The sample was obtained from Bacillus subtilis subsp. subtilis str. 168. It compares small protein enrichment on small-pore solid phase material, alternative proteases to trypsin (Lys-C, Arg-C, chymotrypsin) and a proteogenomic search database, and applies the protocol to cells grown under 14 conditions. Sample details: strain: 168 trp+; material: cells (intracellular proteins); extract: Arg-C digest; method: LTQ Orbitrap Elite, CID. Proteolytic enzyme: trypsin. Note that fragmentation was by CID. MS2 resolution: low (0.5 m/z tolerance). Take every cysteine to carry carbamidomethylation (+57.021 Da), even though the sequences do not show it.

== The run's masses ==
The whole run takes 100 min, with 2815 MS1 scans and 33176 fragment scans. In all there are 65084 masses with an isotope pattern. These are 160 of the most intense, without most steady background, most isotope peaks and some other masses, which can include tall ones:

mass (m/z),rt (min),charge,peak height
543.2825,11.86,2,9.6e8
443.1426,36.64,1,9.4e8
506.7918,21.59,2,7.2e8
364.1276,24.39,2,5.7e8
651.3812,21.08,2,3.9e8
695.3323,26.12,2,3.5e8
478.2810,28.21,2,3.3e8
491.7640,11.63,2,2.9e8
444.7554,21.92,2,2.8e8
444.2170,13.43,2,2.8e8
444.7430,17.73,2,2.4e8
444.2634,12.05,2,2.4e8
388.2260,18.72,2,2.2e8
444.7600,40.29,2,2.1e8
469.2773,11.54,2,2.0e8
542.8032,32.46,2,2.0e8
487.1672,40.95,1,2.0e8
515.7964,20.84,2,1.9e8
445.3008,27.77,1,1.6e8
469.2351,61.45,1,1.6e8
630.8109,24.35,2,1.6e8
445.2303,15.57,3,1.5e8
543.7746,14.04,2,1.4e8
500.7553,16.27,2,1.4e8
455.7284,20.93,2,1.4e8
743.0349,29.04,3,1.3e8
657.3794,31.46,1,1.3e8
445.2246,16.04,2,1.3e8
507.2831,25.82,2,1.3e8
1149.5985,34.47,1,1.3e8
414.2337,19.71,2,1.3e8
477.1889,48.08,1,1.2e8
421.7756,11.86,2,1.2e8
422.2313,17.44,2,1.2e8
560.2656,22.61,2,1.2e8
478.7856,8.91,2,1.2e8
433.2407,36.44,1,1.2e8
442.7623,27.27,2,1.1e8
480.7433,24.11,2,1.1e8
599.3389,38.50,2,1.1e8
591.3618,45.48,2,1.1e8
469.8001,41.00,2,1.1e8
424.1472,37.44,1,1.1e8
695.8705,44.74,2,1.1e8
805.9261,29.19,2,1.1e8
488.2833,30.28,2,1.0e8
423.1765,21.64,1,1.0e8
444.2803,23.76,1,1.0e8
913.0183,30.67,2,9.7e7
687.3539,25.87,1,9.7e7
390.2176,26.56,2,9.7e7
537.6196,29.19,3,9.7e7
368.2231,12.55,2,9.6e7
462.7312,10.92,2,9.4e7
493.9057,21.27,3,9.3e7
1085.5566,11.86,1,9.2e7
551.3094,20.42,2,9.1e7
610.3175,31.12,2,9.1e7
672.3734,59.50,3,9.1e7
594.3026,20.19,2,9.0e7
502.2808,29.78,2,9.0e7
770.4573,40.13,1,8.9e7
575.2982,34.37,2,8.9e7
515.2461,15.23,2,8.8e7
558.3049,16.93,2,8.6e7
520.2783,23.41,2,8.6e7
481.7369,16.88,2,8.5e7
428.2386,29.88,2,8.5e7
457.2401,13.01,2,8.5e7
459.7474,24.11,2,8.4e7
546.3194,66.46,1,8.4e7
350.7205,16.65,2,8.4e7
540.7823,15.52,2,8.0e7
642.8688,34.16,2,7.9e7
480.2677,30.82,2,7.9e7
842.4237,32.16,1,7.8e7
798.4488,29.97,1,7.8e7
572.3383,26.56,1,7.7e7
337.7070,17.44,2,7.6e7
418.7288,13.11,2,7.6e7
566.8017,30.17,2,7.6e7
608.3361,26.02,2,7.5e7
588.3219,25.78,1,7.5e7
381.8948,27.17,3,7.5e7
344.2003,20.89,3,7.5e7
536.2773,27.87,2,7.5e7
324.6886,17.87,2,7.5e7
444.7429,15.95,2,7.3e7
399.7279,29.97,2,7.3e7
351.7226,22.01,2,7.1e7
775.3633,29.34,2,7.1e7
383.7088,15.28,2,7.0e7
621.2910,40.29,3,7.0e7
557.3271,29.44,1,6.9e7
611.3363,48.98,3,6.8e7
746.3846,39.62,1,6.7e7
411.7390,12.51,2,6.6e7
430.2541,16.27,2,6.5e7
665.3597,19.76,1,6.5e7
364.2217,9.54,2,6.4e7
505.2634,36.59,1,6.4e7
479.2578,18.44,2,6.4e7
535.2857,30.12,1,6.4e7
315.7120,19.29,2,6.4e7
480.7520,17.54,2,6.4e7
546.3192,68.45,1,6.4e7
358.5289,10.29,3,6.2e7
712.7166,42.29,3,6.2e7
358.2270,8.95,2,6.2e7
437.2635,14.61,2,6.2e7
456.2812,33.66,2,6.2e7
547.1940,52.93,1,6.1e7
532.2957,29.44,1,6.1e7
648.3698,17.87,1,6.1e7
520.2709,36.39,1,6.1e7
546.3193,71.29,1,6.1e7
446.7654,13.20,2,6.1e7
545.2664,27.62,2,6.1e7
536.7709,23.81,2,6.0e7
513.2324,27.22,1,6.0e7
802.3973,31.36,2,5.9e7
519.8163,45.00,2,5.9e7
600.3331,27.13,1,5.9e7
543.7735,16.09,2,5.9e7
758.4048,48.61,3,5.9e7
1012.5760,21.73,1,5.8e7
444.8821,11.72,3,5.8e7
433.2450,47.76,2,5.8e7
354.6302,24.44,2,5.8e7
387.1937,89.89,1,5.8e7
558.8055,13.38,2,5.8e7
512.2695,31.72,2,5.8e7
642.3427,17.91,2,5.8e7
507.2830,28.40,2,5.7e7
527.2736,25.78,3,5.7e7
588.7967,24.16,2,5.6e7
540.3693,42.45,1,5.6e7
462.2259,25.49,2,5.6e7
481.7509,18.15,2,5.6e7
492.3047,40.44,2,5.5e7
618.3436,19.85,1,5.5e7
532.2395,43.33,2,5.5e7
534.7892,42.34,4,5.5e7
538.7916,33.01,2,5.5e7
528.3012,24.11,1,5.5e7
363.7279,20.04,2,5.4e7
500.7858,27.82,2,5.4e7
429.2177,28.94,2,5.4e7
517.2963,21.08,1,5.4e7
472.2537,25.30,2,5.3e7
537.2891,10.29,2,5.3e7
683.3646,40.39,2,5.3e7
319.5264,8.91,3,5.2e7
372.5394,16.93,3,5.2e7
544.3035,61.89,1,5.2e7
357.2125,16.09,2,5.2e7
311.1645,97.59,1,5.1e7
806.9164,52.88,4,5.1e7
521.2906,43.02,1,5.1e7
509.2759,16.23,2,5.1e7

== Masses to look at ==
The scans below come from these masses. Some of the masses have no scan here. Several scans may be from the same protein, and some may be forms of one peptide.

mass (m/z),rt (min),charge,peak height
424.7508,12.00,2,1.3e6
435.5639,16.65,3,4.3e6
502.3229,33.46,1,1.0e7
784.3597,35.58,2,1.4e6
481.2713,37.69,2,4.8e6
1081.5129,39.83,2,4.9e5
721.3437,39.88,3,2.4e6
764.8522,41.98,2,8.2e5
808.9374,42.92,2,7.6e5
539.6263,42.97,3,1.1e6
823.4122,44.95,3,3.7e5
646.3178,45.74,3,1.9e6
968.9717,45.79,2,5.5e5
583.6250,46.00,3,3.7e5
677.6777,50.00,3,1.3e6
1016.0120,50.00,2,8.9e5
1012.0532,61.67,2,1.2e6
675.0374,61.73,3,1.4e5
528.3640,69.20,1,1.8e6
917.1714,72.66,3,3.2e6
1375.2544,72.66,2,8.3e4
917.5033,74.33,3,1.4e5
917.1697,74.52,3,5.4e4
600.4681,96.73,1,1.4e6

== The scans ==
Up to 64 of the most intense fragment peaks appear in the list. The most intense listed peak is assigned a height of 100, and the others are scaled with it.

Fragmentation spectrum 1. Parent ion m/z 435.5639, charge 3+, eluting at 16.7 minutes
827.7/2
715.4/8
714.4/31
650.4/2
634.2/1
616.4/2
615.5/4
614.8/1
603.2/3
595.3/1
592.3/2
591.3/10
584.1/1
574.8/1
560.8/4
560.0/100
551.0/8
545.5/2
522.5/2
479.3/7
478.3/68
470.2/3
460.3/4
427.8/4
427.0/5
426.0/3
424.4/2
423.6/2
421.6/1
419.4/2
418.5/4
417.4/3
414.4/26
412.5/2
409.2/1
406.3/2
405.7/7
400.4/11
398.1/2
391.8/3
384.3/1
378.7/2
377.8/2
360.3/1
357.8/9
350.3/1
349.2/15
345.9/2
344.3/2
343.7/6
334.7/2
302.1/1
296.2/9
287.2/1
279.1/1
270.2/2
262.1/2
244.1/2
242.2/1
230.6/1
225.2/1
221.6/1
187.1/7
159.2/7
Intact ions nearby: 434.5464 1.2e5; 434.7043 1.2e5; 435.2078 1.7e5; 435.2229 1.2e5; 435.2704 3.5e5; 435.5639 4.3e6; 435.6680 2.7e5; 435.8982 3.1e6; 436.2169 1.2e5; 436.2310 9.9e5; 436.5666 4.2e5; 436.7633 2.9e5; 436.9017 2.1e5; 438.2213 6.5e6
Peptide candidates:
1. SVDKANVLESSR (99%)
Fragment annotation:
| m/z | ion |
|---|---|
| 262.1 | y2 |
| 349.2 | y3 |
| 478.3 | y4 |
| 591.3 | y5 |
| 296.2 | y5(2+) |
| 560.0 | y10(2+) |
| 187.1 | b2 |
| 714.4 | b7 |
| 357.8 | b7(2+) |
| 414.4 | b8(2+) |
| 460.3 | y4-H2O |
| 551.0 | y10-H2O(2+) |
| 159.2 | a2 |
| 350.3 | y3+i |
| 479.3 | y4+i |
| 592.3 | y5+i |
| 715.4 | b7+i |

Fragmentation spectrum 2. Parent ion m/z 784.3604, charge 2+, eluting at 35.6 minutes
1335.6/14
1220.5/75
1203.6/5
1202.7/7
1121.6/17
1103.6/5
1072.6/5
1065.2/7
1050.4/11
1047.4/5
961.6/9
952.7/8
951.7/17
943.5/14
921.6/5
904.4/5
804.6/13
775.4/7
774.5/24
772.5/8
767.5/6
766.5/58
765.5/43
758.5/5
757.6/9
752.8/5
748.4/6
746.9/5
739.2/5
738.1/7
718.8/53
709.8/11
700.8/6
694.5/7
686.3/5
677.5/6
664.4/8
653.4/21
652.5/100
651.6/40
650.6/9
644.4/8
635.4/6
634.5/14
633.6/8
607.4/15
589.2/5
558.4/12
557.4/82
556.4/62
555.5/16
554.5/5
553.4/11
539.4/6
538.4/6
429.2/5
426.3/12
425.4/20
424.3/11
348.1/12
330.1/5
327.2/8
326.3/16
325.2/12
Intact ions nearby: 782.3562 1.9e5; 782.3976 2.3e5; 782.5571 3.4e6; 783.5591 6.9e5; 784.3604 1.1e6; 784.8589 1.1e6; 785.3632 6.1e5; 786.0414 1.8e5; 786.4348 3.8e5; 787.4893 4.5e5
Peptide candidates:
1. YVNTEGEQEAVDTL (99%)
Fragment annotation:
| m/z | ion |
|---|---|
| 348.1 | y3 |
| 961.6 | y9 |
| 607.4 | b5 |
| 664.4 | b6 |
| 1050.4 | b9 |
| 1121.6 | b10 |
| 1220.5 | b11 |
| 1335.6 | b12 |
| 330.1 | y3-H2O |
| 429.2 | y4-H2O |
| 943.5 | y9-H2O |
| 1072.6 | y10-H2O |
| 589.2 | b5-H2O |
| 1103.6 | b10-H2O |
| 1202.7 | b11-H2O |

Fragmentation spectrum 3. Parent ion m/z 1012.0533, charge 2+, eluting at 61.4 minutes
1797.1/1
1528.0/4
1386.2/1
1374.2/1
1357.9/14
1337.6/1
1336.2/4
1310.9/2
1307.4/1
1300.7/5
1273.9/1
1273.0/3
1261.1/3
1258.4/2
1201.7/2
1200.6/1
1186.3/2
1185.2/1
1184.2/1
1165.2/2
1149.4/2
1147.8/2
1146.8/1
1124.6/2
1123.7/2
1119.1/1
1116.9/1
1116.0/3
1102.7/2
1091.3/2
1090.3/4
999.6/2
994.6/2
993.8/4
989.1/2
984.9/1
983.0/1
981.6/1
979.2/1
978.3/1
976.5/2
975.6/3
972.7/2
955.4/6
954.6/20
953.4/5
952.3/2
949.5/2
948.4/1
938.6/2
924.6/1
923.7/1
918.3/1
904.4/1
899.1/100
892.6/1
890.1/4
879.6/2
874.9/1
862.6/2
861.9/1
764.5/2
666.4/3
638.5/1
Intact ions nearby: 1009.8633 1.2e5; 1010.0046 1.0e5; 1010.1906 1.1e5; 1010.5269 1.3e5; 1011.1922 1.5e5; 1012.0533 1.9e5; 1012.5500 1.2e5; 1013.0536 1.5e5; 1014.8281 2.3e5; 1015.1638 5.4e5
Peptide candidates:
1. LLPGDGIGPEVLESATDVLK (90%)
Fragment annotation:
| m/z | ion |
|---|---|
| 862.6 | y8 |
| 975.6 | y9 |
| 1300.7 | y12 |
| 1357.9 | y13 |
| 1528.0 | y15 |
| 899.1 | y18(2+) |
| 666.4 | b7 |
| 949.5 | b10 |
| 890.1 | y18-H2O(2+) |
| 1273.0 | b13-H2O |
| 976.5 | y9+i |
| 1273.9 | b13-H2O+i |

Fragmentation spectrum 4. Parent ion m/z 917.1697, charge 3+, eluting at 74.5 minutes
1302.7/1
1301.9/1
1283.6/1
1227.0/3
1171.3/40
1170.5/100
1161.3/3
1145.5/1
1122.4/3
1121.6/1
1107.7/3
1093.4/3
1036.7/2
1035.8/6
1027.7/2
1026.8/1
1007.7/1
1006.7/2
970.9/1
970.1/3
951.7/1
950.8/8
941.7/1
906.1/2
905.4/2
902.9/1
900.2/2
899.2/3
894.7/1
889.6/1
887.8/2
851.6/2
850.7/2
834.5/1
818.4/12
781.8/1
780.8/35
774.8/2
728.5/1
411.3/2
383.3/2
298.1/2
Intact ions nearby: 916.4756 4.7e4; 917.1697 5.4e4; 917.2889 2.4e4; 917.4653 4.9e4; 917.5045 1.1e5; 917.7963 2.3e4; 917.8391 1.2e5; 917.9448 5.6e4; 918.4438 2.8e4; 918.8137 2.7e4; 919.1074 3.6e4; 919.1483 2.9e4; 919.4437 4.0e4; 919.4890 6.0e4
Peptide candidates:
1. IALLPGDGIGPEVLESATDVLKSVAER (90%)
Fragment annotation:
| m/z | ion |
|---|---|
| 950.8 | y18(2+) |
| 1035.8 | y20(2+) |
| 1093.4 | y21(2+) |
| 1170.5 | y23(2+) |
| 780.8 | y23(3+) |
| 1227.0 | y24(2+) |
| 818.4 | y24(3+) |
| 850.7 | b9 |
| 1161.3 | y23-H2O(2+) |

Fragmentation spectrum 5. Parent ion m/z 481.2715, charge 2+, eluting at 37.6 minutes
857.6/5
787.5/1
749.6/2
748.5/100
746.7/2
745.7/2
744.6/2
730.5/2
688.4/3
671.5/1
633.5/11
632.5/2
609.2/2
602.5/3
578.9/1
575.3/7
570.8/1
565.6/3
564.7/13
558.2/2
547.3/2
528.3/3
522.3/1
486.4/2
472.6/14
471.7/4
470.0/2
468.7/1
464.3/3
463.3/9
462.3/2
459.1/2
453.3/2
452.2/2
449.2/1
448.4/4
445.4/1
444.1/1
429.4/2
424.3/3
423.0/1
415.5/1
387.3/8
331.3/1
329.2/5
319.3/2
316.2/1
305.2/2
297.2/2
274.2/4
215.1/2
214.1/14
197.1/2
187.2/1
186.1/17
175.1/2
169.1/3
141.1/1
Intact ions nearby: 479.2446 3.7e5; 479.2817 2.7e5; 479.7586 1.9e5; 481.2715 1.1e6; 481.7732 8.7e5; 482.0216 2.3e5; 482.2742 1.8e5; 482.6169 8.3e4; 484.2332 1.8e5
Peptide candidates:
1. NVDFVIVR (90%)
Fragment annotation:
| m/z | ion |
|---|---|
| 175.1 | y1 |
| 274.2 | y2 |
| 387.3 | y3 |
| 633.5 | y5 |
| 748.5 | y6 |
| 424.3 | y7(2+) |
| 214.1 | b2 |
| 329.2 | b3 |
| 575.3 | b5 |
| 688.4 | b6 |
| 558.2 | b5-NH3 |
| 186.1 | a2 |
| 448.4 | a4 |
| 472.6 | parent-H2O(2+) |
| 749.6 | y6+i |

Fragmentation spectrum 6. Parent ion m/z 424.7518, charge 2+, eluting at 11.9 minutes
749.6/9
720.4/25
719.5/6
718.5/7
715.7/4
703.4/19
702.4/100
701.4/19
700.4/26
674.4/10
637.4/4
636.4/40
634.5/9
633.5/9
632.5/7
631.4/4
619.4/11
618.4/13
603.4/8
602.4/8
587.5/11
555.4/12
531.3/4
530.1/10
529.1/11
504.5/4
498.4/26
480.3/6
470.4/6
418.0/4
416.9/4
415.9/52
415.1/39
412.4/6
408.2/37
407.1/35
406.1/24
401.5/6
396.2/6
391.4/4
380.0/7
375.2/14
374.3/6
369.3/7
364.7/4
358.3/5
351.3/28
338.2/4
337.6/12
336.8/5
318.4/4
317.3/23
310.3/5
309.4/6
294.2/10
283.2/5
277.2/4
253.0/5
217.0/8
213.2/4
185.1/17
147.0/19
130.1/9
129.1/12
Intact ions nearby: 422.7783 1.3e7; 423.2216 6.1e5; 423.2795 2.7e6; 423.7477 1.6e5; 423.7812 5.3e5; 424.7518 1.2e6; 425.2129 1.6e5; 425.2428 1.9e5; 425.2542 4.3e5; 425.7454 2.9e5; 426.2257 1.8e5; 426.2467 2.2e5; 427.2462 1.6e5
Peptide candidates:
1. VIREGFK (99%)
Fragment annotation:
| m/z | ion |
|---|---|
| 147.0 | y1 |
| 294.2 | y2 |
| 636.4 | y5 |
| 375.2 | y6(2+) |
| 213.2 | b2 |
| 369.3 | b3 |
| 498.4 | b4 |
| 555.4 | b5 |
| 702.4 | b6 |
| 129.1 | y1-H2O |
| 277.2 | y2-NH3 |
| 618.4 | y5-H2O |
| 470.4 | a4 |
| 674.4 | a6 |
| 351.3 | b3-H2O or y3 |
| 415.9 | parent-H2O(2+) |
| 637.4 | y5+i |
| 703.4 | b6+i |

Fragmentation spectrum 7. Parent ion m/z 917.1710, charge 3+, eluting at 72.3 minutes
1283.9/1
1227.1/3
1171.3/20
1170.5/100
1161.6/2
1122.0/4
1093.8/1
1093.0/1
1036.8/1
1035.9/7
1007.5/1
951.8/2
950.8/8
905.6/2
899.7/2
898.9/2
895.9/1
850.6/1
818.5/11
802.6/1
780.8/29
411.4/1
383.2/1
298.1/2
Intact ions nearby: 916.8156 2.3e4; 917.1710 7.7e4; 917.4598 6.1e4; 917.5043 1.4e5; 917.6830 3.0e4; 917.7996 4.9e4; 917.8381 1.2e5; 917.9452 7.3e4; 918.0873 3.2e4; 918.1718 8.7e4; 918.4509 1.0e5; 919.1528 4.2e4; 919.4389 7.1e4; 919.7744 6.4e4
The same precursor as scan 4, but 2 min earlier. The peaks in common include that scan's y18(2+), y20(2+), y23(2+), y23(3+), y24(2+) and y24(3+).
Peptide candidates:
1. IALLPGDGIGPEVLESATDVLKSVAER (90%)
Fragment annotation:
| m/z | ion |
|---|---|
| 950.8 | y18(2+) |
| 1035.9 | y20(2+) |
| 1122.0 | y22(2+) |
| 1170.5 | y23(2+) |
| 780.8 | y23(3+) |
| 1227.1 | y24(2+) |
| 818.5 | y24(3+) |
| 411.4 | b4 |

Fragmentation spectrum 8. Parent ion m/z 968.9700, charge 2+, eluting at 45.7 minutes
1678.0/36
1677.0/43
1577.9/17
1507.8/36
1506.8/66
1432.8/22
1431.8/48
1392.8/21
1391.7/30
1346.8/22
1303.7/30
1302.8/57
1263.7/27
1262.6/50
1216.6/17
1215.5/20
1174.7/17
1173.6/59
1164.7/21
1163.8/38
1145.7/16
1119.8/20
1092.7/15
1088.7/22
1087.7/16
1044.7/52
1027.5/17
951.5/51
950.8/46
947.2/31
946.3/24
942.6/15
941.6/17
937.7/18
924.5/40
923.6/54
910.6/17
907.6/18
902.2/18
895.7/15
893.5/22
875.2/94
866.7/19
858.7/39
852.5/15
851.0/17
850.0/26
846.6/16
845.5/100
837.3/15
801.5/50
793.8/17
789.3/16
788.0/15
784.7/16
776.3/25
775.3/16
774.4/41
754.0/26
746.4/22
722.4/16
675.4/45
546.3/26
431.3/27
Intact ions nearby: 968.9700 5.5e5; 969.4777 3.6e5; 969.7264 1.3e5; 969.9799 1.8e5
Peptide candidates:
1. TSFGLEEEAKAVEDAVNK (99%)
Fragment annotation:
| m/z | ion |
|---|---|
| 431.3 | y4 |
| 546.3 | y5 |
| 675.4 | y6 |
| 774.4 | y7 |
| 845.5 | y8 |
| 1044.7 | y10 |
| 1173.6 | y11 |
| 1302.8 | y12 |
| 1431.8 | y13 |
| 801.5 | y15(2+) |
| 875.2 | y16(2+) |
| 893.5 | b8 |
| 1092.7 | b10 |
| 1163.8 | b11 |
| 1262.6 | b12 |
| 1391.7 | b13 |
| 1506.8 | b14 |
| 754.0 | b14(2+) |
| 1577.9 | b15 |
| 1677.0 | b16 |
| 1027.5 | y10-NH3 |
| 746.4 | b7-H2O |
| 1145.7 | b11-H2O |
| 775.3 | y7+i |
| 846.6 | y8+i |
| 1164.7 | b11+i |
| 1174.7 | y11+i |
| 1263.7 | b12+i |
| 1303.7 | y12+i |
| 1392.8 | b13+i |
| 1432.8 | y13+i |
| 1507.8 | b14+i |
| 1678.0 | b16+i |

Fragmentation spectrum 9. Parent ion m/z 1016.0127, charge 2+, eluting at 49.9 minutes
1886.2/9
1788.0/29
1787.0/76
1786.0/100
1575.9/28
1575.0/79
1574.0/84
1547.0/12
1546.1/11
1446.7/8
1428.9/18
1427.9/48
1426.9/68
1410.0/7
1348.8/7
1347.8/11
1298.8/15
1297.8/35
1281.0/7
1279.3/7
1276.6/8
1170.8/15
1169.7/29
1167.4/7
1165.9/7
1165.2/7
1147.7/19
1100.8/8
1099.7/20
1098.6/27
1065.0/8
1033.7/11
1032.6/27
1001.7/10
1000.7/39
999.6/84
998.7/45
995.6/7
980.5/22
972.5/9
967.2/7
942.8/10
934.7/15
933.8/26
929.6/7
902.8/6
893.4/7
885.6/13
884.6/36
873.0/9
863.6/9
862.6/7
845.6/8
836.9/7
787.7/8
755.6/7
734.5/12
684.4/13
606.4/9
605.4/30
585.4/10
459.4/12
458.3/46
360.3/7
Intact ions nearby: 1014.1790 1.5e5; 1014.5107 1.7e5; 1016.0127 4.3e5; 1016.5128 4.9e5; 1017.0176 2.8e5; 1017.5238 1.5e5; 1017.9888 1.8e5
Peptide candidates:
1. LWREVAEDVAQEFPDVK (99%)
Fragment annotation:
| m/z | ion |
|---|---|
| 458.3 | y4 |
| 605.4 | y5 |
| 734.5 | y6 |
| 862.6 | y7 |
| 933.8 | y8 |
| 1032.6 | y9 |
| 1147.7 | y10 |
| 1276.6 | y11 |
| 1347.8 | y12 |
| 1446.7 | y13 |
| 585.4 | b4 |
| 684.4 | b5 |
| 755.6 | b6 |
| 884.6 | b7 |
| 999.6 | b8 |
| 1098.6 | b9 |
| 1169.7 | b10 |
| 1297.8 | b11 |
| 1426.9 | b12 |
| 1574.0 | b13 |
| 787.7 | b13(2+) |
| 1786.0 | b15 |
| 845.6 | y7-NH3 |
| 1410.0 | b12-NH3 |
| 459.4 | y4+i |
| 606.4 | y5+i |
| 885.6 | b7+i |
| 934.7 | y8+i |
| 1000.7 | b8+i |
| 1033.7 | y9+i |
| 1099.7 | b9+i |
| 1170.8 | b10+i |
| 1298.8 | b11+i |
| 1348.8 | y12+i |
| 1427.9 | b12+i |
| 1575.0 | b13+i |
| 1787.0 | b15+i |

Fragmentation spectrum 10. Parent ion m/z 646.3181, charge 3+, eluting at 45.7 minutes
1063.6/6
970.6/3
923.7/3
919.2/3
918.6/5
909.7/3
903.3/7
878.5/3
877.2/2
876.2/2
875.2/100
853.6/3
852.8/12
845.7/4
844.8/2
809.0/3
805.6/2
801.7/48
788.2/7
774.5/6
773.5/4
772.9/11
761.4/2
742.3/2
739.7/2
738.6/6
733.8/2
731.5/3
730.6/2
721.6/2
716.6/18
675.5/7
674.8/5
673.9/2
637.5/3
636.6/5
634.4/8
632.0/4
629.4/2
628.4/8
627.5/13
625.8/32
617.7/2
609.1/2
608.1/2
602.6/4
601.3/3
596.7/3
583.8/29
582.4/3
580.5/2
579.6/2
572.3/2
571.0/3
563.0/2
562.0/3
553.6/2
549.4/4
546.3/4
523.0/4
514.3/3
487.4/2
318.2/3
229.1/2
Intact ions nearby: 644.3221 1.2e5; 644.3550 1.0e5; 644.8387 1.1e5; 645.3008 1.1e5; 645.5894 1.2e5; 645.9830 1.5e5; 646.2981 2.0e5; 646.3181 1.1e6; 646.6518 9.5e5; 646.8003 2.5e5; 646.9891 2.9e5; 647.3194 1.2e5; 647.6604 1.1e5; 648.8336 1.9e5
Same neutral mass as scan 8, in a different charge state and at about the same time. The peaks in common include scan 8's y5, y6, y7, y8, y15(2+) and y16(2+).
Peptide candidates:
1. TSFGLEEEAKAVEDAVNK (99%)
Fragment annotation:
| m/z | ion |
|---|---|
| 546.3 | y5 |
| 675.5 | y6 |
| 774.5 | y7 |
| 845.7 | y8 |
| 487.4 | y9(2+) |
| 523.0 | y10(2+) |
| 716.6 | y13(2+) |
| 772.9 | y14(2+) |
| 801.7 | y15(2+) |
| 875.2 | y16(2+) |
| 583.8 | y16(3+) |
| 918.6 | y17(2+) |
| 582.4 | b11(2+) |
| 632.0 | b12(2+) |

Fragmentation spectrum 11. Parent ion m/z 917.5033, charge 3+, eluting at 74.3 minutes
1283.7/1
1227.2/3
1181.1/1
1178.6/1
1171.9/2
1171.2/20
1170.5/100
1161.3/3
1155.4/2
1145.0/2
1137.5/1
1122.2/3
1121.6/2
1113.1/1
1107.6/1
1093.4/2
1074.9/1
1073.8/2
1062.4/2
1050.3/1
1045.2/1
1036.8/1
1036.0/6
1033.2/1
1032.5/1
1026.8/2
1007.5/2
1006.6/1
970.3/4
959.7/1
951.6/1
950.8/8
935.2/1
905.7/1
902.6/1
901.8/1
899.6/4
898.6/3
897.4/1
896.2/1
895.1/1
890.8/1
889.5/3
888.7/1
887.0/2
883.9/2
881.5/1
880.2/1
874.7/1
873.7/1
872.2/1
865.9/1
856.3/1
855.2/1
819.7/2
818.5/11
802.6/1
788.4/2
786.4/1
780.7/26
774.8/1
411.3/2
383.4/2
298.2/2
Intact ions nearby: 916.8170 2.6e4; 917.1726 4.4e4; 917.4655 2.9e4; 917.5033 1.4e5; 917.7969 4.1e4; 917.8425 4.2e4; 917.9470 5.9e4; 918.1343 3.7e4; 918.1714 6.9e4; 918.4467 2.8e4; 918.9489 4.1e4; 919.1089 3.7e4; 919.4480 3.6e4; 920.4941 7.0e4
Peptide candidates: unidentified

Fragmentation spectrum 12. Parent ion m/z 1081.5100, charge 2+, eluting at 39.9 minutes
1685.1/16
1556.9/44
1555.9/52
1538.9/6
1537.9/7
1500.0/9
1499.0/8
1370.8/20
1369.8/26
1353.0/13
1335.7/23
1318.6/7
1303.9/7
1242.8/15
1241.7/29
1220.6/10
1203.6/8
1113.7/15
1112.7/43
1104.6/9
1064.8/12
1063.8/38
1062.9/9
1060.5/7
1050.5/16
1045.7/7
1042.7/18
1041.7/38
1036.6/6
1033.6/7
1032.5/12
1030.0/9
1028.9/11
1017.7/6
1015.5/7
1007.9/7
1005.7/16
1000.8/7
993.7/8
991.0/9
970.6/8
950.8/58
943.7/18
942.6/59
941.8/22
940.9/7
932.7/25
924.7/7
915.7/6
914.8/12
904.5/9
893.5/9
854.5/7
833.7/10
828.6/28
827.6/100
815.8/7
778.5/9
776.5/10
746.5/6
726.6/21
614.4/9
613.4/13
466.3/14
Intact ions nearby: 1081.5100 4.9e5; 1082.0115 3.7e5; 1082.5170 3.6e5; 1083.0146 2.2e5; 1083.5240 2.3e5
Relative to scan 2, the neutral mass is about 594.30 Da heavier. Shared peaks include that scan's b9, b11 and b12. Moved by the same mass: that scan's y3 to 942.6 (y7 here), y9 to 1555.9 (y13 here).
Peptide candidates:
1. YVNTEGEQEAVDTLFYKR (90%)
Fragment annotation:
| m/z | ion |
|---|---|
| 466.3 | y3 |
| 613.4 | y4 |
| 726.6 | y5 |
| 827.6 | y6 |
| 942.6 | y7 |
| 1041.7 | y8 |
| 1112.7 | y9 |
| 1241.7 | y10 |
| 1369.8 | y11 |
| 1555.9 | y13 |
| 778.5 | y13(2+) |
| 950.8 | y16(2+) |
| 1050.5 | b9 |
| 1220.6 | b11 |
| 1335.7 | b12 |
| 924.7 | y7-H2O |
| 1537.9 | y13-H2O |
| 776.5 | b7-NH3 |
| 904.5 | b8-NH3 |
| 1032.5 | b9-H2O |
| 1104.6 | b10-NH3 |
| 1203.6 | b11-NH3 |
| 1318.6 | b12-NH3 |
| 893.5 | a8 |
| 828.6 | y6+i |
| 943.7 | y7+i |
| 1042.7 | y8+i |
| 1113.7 | y9+i |
| 1242.8 | y10+i |
| 1370.8 | y11+i |
| 1556.9 | y13+i |

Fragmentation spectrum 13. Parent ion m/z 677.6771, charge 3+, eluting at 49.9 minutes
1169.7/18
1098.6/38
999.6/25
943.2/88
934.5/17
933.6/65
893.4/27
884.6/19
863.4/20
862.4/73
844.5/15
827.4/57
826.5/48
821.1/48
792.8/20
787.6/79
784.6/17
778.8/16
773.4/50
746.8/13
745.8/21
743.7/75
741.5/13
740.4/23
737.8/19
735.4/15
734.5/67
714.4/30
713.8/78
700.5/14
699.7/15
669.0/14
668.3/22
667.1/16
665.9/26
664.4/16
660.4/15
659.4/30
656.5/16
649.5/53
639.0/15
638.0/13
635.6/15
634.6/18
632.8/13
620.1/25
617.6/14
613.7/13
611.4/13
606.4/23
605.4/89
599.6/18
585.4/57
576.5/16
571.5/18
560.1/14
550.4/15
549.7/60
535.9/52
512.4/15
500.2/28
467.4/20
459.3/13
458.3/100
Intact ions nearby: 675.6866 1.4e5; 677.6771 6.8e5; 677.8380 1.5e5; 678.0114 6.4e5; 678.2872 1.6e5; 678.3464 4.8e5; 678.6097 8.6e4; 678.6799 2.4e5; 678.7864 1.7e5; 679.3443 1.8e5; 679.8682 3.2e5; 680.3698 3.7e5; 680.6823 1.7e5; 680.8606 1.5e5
The same neutral mass as scan 9, at another charge and at about the same time. Shared peaks include scan 9's b9, b10, b13(2+), y4, y5, y6, y7 and y8.
Peptide candidates:
1. LWREVAEDVAQEFPDVK (99%)
Fragment annotation:
| m/z | ion |
|---|---|
| 458.3 | y4 |
| 605.4 | y5 |
| 734.5 | y6 |
| 862.4 | y7 |
| 933.6 | y8 |
| 467.4 | y8(2+) |
| 639.0 | y11(2+) |
| 999.6 | b8 |
| 1098.6 | b9 |
| 549.7 | b9(2+) |
| 1169.7 | b10 |
| 649.5 | b11(2+) |
| 713.8 | b12(2+) |
| 787.6 | b13(2+) |
| 893.4 | b15(2+) |
| 943.2 | b16(2+) |
| 576.5 | b10-H2O(2+) |
| 585.4 | b4 or b10(2+) |
| 884.6 | b7 or b15-H2O(2+) |
| 459.3 | y4+i |
| 606.4 | y5+i |
| 735.4 | y6+i |
| 863.4 | y7+i |
| 934.5 | y8+i |

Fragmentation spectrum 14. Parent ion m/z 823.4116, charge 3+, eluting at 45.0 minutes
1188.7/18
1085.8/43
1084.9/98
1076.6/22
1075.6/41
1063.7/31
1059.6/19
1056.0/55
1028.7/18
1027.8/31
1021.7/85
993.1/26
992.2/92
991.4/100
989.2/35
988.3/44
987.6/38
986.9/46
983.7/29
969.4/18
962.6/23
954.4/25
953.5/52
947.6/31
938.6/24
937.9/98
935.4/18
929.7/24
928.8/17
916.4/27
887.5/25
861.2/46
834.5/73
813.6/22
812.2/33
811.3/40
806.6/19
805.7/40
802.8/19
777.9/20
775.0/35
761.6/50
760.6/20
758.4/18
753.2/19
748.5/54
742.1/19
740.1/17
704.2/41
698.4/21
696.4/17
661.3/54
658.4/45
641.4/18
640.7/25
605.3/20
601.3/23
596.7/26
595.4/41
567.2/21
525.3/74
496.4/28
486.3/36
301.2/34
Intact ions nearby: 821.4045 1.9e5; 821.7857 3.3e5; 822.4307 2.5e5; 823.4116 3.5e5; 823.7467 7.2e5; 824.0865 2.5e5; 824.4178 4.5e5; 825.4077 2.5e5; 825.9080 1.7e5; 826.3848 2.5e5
Peptide candidates:
1. MNIHVTDAAKQALQQAFDANPGK (99%)
Fragment annotation:
| m/z | ion |
|---|---|
| 301.2 | y3 |
| 486.3 | y5 |
| 601.3 | y6 |
| 748.5 | y7 |
| 947.6 | y9 |
| 1075.6 | y10 |
| 1188.7 | y11 |
| 758.4 | y14(2+) |
| 937.9 | y18(2+) |
| 986.9 | y19(2+) |
| 1056.0 | y20(2+) |
| 704.2 | y20(3+) |
| 742.1 | y21(3+) |
| 496.4 | b4 |
| 696.4 | b6 |
| 811.3 | b7 |
| 953.5 | b9 |
| 605.3 | b11(2+) |
| 640.7 | b12(2+) |
| 761.6 | b14(2+) |
| 861.2 | b16(2+) |
| 1027.8 | b19(2+) |
| 1084.9 | b20(2+) |
| 775.0 | b22(3+) |
| 954.4 | b9+i |
| 1076.6 | y10+i |

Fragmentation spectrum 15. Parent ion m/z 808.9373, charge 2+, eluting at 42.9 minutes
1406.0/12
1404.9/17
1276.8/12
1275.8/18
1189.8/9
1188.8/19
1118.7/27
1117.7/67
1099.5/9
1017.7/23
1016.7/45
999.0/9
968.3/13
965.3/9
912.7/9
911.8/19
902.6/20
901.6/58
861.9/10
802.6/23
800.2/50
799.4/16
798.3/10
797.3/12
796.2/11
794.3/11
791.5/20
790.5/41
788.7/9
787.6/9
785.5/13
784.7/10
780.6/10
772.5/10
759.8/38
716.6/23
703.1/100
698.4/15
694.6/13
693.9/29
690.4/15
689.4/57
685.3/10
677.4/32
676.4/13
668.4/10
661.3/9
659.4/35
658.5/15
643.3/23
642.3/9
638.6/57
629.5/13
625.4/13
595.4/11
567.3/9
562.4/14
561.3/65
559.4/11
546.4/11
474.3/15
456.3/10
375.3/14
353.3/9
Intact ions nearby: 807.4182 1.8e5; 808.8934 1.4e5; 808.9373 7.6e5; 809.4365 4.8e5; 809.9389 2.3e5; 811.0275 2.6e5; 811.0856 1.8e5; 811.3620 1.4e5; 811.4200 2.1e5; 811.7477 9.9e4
Peptide candidates:
1. VLESATDVLKSVAER (90%)
Fragment annotation:
| m/z | ion |
|---|---|
| 375.3 | y3 |
| 474.3 | y4 |
| 561.3 | y5 |
| 689.4 | y6 |
| 802.6 | y7 |
| 901.6 | y8 |
| 1016.7 | y9 |
| 1117.7 | y10 |
| 559.4 | y10(2+) |
| 1188.8 | y11 |
| 1275.8 | y12 |
| 638.6 | y12(2+) |
| 1404.9 | y13 |
| 703.1 | y13(2+) |
| 759.8 | y14(2+) |
| 716.6 | b7 |
| 456.3 | y4-H2O |
| 785.5 | y7-NH3 |
| 698.4 | b7-H2O |
| 800.2 | parent-H2O(2+) |
| 562.4 | y5+i |
| 690.4 | y6+i |
| 902.6 | y8+i |
| 1017.7 | y9+i |
| 1118.7 | y10+i |
| 1189.8 | y11+i |
| 1276.8 | y12+i |
| 1406.0 | y13+i |

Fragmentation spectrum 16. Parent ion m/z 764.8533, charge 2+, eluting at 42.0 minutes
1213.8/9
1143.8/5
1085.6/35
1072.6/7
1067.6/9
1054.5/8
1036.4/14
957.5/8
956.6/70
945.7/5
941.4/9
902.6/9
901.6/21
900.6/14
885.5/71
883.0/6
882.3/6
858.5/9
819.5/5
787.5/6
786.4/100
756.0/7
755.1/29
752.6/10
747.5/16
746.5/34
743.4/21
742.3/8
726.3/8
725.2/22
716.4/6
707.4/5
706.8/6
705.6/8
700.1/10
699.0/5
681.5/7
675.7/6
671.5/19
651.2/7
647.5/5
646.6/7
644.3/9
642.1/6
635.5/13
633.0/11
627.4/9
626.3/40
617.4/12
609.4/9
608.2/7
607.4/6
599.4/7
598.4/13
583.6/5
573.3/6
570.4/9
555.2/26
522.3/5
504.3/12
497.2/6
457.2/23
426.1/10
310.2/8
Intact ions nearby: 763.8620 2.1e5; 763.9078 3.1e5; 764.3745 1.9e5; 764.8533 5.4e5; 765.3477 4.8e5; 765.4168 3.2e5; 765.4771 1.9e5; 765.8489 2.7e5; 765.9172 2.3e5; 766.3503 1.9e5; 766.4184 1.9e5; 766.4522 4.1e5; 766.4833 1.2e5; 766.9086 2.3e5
Peptide candidates:
1. EGEQEAVDTLFYK (90%)
Fragment annotation:
| m/z | ion |
|---|---|
| 310.2 | y2 |
| 457.2 | y3 |
| 570.4 | y4 |
| 671.5 | y5 |
| 786.4 | y6 |
| 885.5 | y7 |
| 956.6 | y8 |
| 1085.6 | y9 |
| 1213.8 | y10 |
| 607.4 | y10(2+) |
| 573.3 | b5 |
| 644.3 | b6 |
| 743.4 | b7 |
| 858.5 | b8 |
| 1072.6 | b10 |
| 1067.6 | y9-H2O |
| 598.4 | y10-H2O(2+) |
| 426.1 | b4-H2O |
| 555.2 | b5-H2O |
| 626.3 | b6-H2O |
| 941.4 | b9-H2O |
| 1054.5 | b10-H2O |
| 627.4 | b6-H2O+i |
| 787.5 | y6+i |
| 957.5 | y8+i |

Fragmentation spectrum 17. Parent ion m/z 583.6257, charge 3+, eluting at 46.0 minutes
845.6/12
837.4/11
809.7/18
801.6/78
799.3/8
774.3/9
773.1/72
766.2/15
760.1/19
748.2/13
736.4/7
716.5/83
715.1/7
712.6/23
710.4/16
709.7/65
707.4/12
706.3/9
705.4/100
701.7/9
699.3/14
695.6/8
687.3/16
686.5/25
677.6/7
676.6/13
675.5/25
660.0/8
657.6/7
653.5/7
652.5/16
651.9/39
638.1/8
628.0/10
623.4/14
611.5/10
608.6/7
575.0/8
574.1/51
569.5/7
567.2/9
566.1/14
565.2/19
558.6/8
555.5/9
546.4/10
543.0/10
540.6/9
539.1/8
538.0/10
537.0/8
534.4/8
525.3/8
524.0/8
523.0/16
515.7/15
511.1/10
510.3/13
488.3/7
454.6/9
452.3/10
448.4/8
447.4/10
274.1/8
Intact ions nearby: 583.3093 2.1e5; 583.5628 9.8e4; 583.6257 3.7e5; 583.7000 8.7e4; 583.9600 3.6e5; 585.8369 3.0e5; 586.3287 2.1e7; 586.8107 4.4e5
Compared with scan 8, the neutral mass is about 188.07 Da lighter. Recurring here: that scan's y5, y6, y8 and y15(2+). Shifted by that mass, divided by the ion's charge: scan 8's b8 to 705.4 (b6 here), b14(2+) to 660.0 (b12(2+) here).
Peptide candidates:
1. FGLEEEAKAVEDAVNK (99%)
Fragment annotation:
| m/z | ion |
|---|---|
| 546.4 | y5 |
| 675.5 | y6 |
| 845.6 | y8 |
| 523.0 | y10(2+) |
| 651.9 | y12(2+) |
| 716.5 | y13(2+) |
| 773.1 | y14(2+) |
| 801.6 | y15(2+) |
| 447.4 | b4 |
| 705.4 | b6 |
| 488.3 | b9(2+) |
| 538.0 | b10(2+) |
| 660.0 | b12(2+) |
| 695.6 | b13(2+) |
| 676.6 | y6+i |
| 706.3 | b6+i |

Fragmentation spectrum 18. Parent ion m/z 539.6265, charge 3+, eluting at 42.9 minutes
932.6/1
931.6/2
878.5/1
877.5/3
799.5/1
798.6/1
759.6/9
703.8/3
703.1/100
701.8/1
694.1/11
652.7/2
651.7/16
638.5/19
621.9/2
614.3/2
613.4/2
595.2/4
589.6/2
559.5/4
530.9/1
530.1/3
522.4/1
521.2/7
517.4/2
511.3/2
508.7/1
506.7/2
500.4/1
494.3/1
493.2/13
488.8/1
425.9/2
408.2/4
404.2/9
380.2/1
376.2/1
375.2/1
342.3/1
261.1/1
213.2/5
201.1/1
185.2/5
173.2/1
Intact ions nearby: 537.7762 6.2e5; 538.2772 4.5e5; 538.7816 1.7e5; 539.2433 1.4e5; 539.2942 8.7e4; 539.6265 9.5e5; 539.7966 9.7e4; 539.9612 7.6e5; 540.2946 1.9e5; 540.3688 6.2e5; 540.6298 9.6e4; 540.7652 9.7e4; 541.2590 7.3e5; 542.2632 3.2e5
The same neutral mass as scan 15, in a different charge state and at about the same time. Recurring here: that scan's y10(2+), y12(2+), y13(2+) and y14(2+).
Peptide candidates:
1. VLESATDVLKSVAER (90%)
Fragment annotation:
| m/z | ion |
|---|---|
| 559.5 | y10(2+) |
| 595.2 | y11(2+) |
| 638.5 | y12(2+) |
| 425.9 | y12(3+) |
| 703.1 | y13(2+) |
| 759.6 | y14(2+) |
| 213.2 | b2 |
| 408.2 | b8(2+) |
| 621.9 | b12(2+) |
| 694.1 | y13-H2O(2+) |
| 185.2 | a2 |

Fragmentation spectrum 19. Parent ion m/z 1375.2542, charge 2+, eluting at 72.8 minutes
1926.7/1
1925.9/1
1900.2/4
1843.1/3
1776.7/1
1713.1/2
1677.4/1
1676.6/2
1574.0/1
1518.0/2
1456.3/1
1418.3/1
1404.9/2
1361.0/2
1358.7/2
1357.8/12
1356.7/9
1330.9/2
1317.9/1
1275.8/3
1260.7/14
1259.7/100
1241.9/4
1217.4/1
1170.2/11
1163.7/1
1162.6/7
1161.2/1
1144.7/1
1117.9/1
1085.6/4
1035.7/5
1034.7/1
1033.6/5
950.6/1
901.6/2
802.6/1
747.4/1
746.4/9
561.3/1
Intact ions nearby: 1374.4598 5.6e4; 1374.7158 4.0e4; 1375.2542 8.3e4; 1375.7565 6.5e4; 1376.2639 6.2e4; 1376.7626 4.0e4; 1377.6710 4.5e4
Compared with scan 15, this peptide measures about 1132.63 Da heavier. Recurring here: scan 15's y7, y8, y12 and y13.
Peptide candidates:
1. IALLPGDGIGPEVLESATDVLKSVAER (90%)
Fragment annotation:
| m/z | ion |
|---|---|
| 802.6 | y7 |
| 901.6 | y8 |
| 1275.8 | y12 |
| 1404.9 | y13 |
| 1843.1 | y17 |
| 1900.2 | y18 |
| 1035.7 | y20(2+) |
| 1170.2 | y23(2+) |

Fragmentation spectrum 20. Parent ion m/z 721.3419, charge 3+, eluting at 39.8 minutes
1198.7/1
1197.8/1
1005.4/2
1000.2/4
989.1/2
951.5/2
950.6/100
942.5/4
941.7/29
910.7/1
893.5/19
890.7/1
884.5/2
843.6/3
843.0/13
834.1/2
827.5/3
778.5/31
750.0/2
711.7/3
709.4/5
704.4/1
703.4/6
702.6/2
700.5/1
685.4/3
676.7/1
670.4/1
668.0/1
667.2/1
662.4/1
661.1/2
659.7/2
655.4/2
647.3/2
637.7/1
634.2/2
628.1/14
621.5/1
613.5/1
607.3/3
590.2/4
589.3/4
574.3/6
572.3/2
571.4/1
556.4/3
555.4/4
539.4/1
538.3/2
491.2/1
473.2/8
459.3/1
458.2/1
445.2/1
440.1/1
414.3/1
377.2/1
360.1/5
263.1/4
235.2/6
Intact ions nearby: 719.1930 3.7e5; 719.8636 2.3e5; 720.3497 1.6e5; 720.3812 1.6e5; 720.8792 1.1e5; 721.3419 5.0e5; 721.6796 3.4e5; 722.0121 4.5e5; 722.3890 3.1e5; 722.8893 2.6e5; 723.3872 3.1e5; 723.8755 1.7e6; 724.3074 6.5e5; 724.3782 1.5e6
Same neutral mass as scan 12, in a different charge state and at about the same time. The peaks in common include scan 12's y6, y13(2+) and y16(2+).
Peptide candidates:
1. YVNTEGEQEAVDTLFYKR (90%)
Fragment annotation:
| m/z | ion |
|---|---|
| 827.5 | y6 |
| 685.4 | y11(2+) |
| 778.5 | y13(2+) |
| 843.0 | y14(2+) |
| 893.5 | y15(2+) |
| 950.6 | y16(2+) |
| 1000.2 | y17(2+) |
| 263.1 | b2 |
| 607.3 | b5 |
| 709.4 | y5-NH3 |
| 834.1 | y14-H2O(2+) |
| 941.7 | y16-H2O(2+) |
| 628.1 | y16-H2O(3+) |
| 360.1 | b3-NH3 |
| 589.3 | b5-H2O |
| 647.3 | b6-NH3 |
| 235.2 | a2 |

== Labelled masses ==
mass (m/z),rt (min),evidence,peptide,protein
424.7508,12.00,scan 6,VIREGFK,leuB
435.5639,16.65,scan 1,SVDKANVLESSR,leuB
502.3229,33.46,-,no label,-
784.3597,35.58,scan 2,YVNTEGEQEAVDTL,leuB
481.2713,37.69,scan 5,NVDFVIVR,leuB
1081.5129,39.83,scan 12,YVNTEGEQEAVDTLFYKR,leuB
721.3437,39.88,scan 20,YVNTEGEQEAVDTLFYKR,leuB
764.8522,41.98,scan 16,EGEQEAVDTLFYK,leuB
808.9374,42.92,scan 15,VLESATDVLKSVAER,leuB
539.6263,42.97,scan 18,VLESATDVLKSVAER,leuB
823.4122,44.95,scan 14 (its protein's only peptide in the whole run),MNIHVTDAAKQALQQAFDANPGK,yqkB (rests on one peptide)
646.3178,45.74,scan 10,TSFGLEEEAKAVEDAVNK,leuB
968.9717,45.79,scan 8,TSFGLEEEAKAVEDAVNK,leuB
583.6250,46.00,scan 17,FGLEEEAKAVEDAVNK,leuB
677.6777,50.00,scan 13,LWREVAEDVAQEFPDVK,leuB
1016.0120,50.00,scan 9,LWREVAEDVAQEFPDVK,leuB
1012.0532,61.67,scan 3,LLPGDGIGPEVLESATDVLK,leuB
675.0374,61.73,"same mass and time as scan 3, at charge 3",LLPGDGIGPEVLESATDVLK,leuB
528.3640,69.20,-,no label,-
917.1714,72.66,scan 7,IALLPGDGIGPEVLESATDVLKSVAER,leuB
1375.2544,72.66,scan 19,IALLPGDGIGPEVLESATDVLKSVAER,leuB
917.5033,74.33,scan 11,no label,-
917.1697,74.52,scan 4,IALLPGDGIGPEVLESATDVLKSVAER,leuB
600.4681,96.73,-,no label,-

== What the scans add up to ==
- Scans 1, 2, 3, 4, 5, 6, 7, 8, 9, 10, 12, 13, 15, 16, 17, 18, 19 and 20: 12 peptides of 3-isopropylmalate dehydrogenase (leuB, P05645). These scans cover residues 5-31, 127-134, 149-166, 172-178, 189-217 and 308-325 of its 365 residues.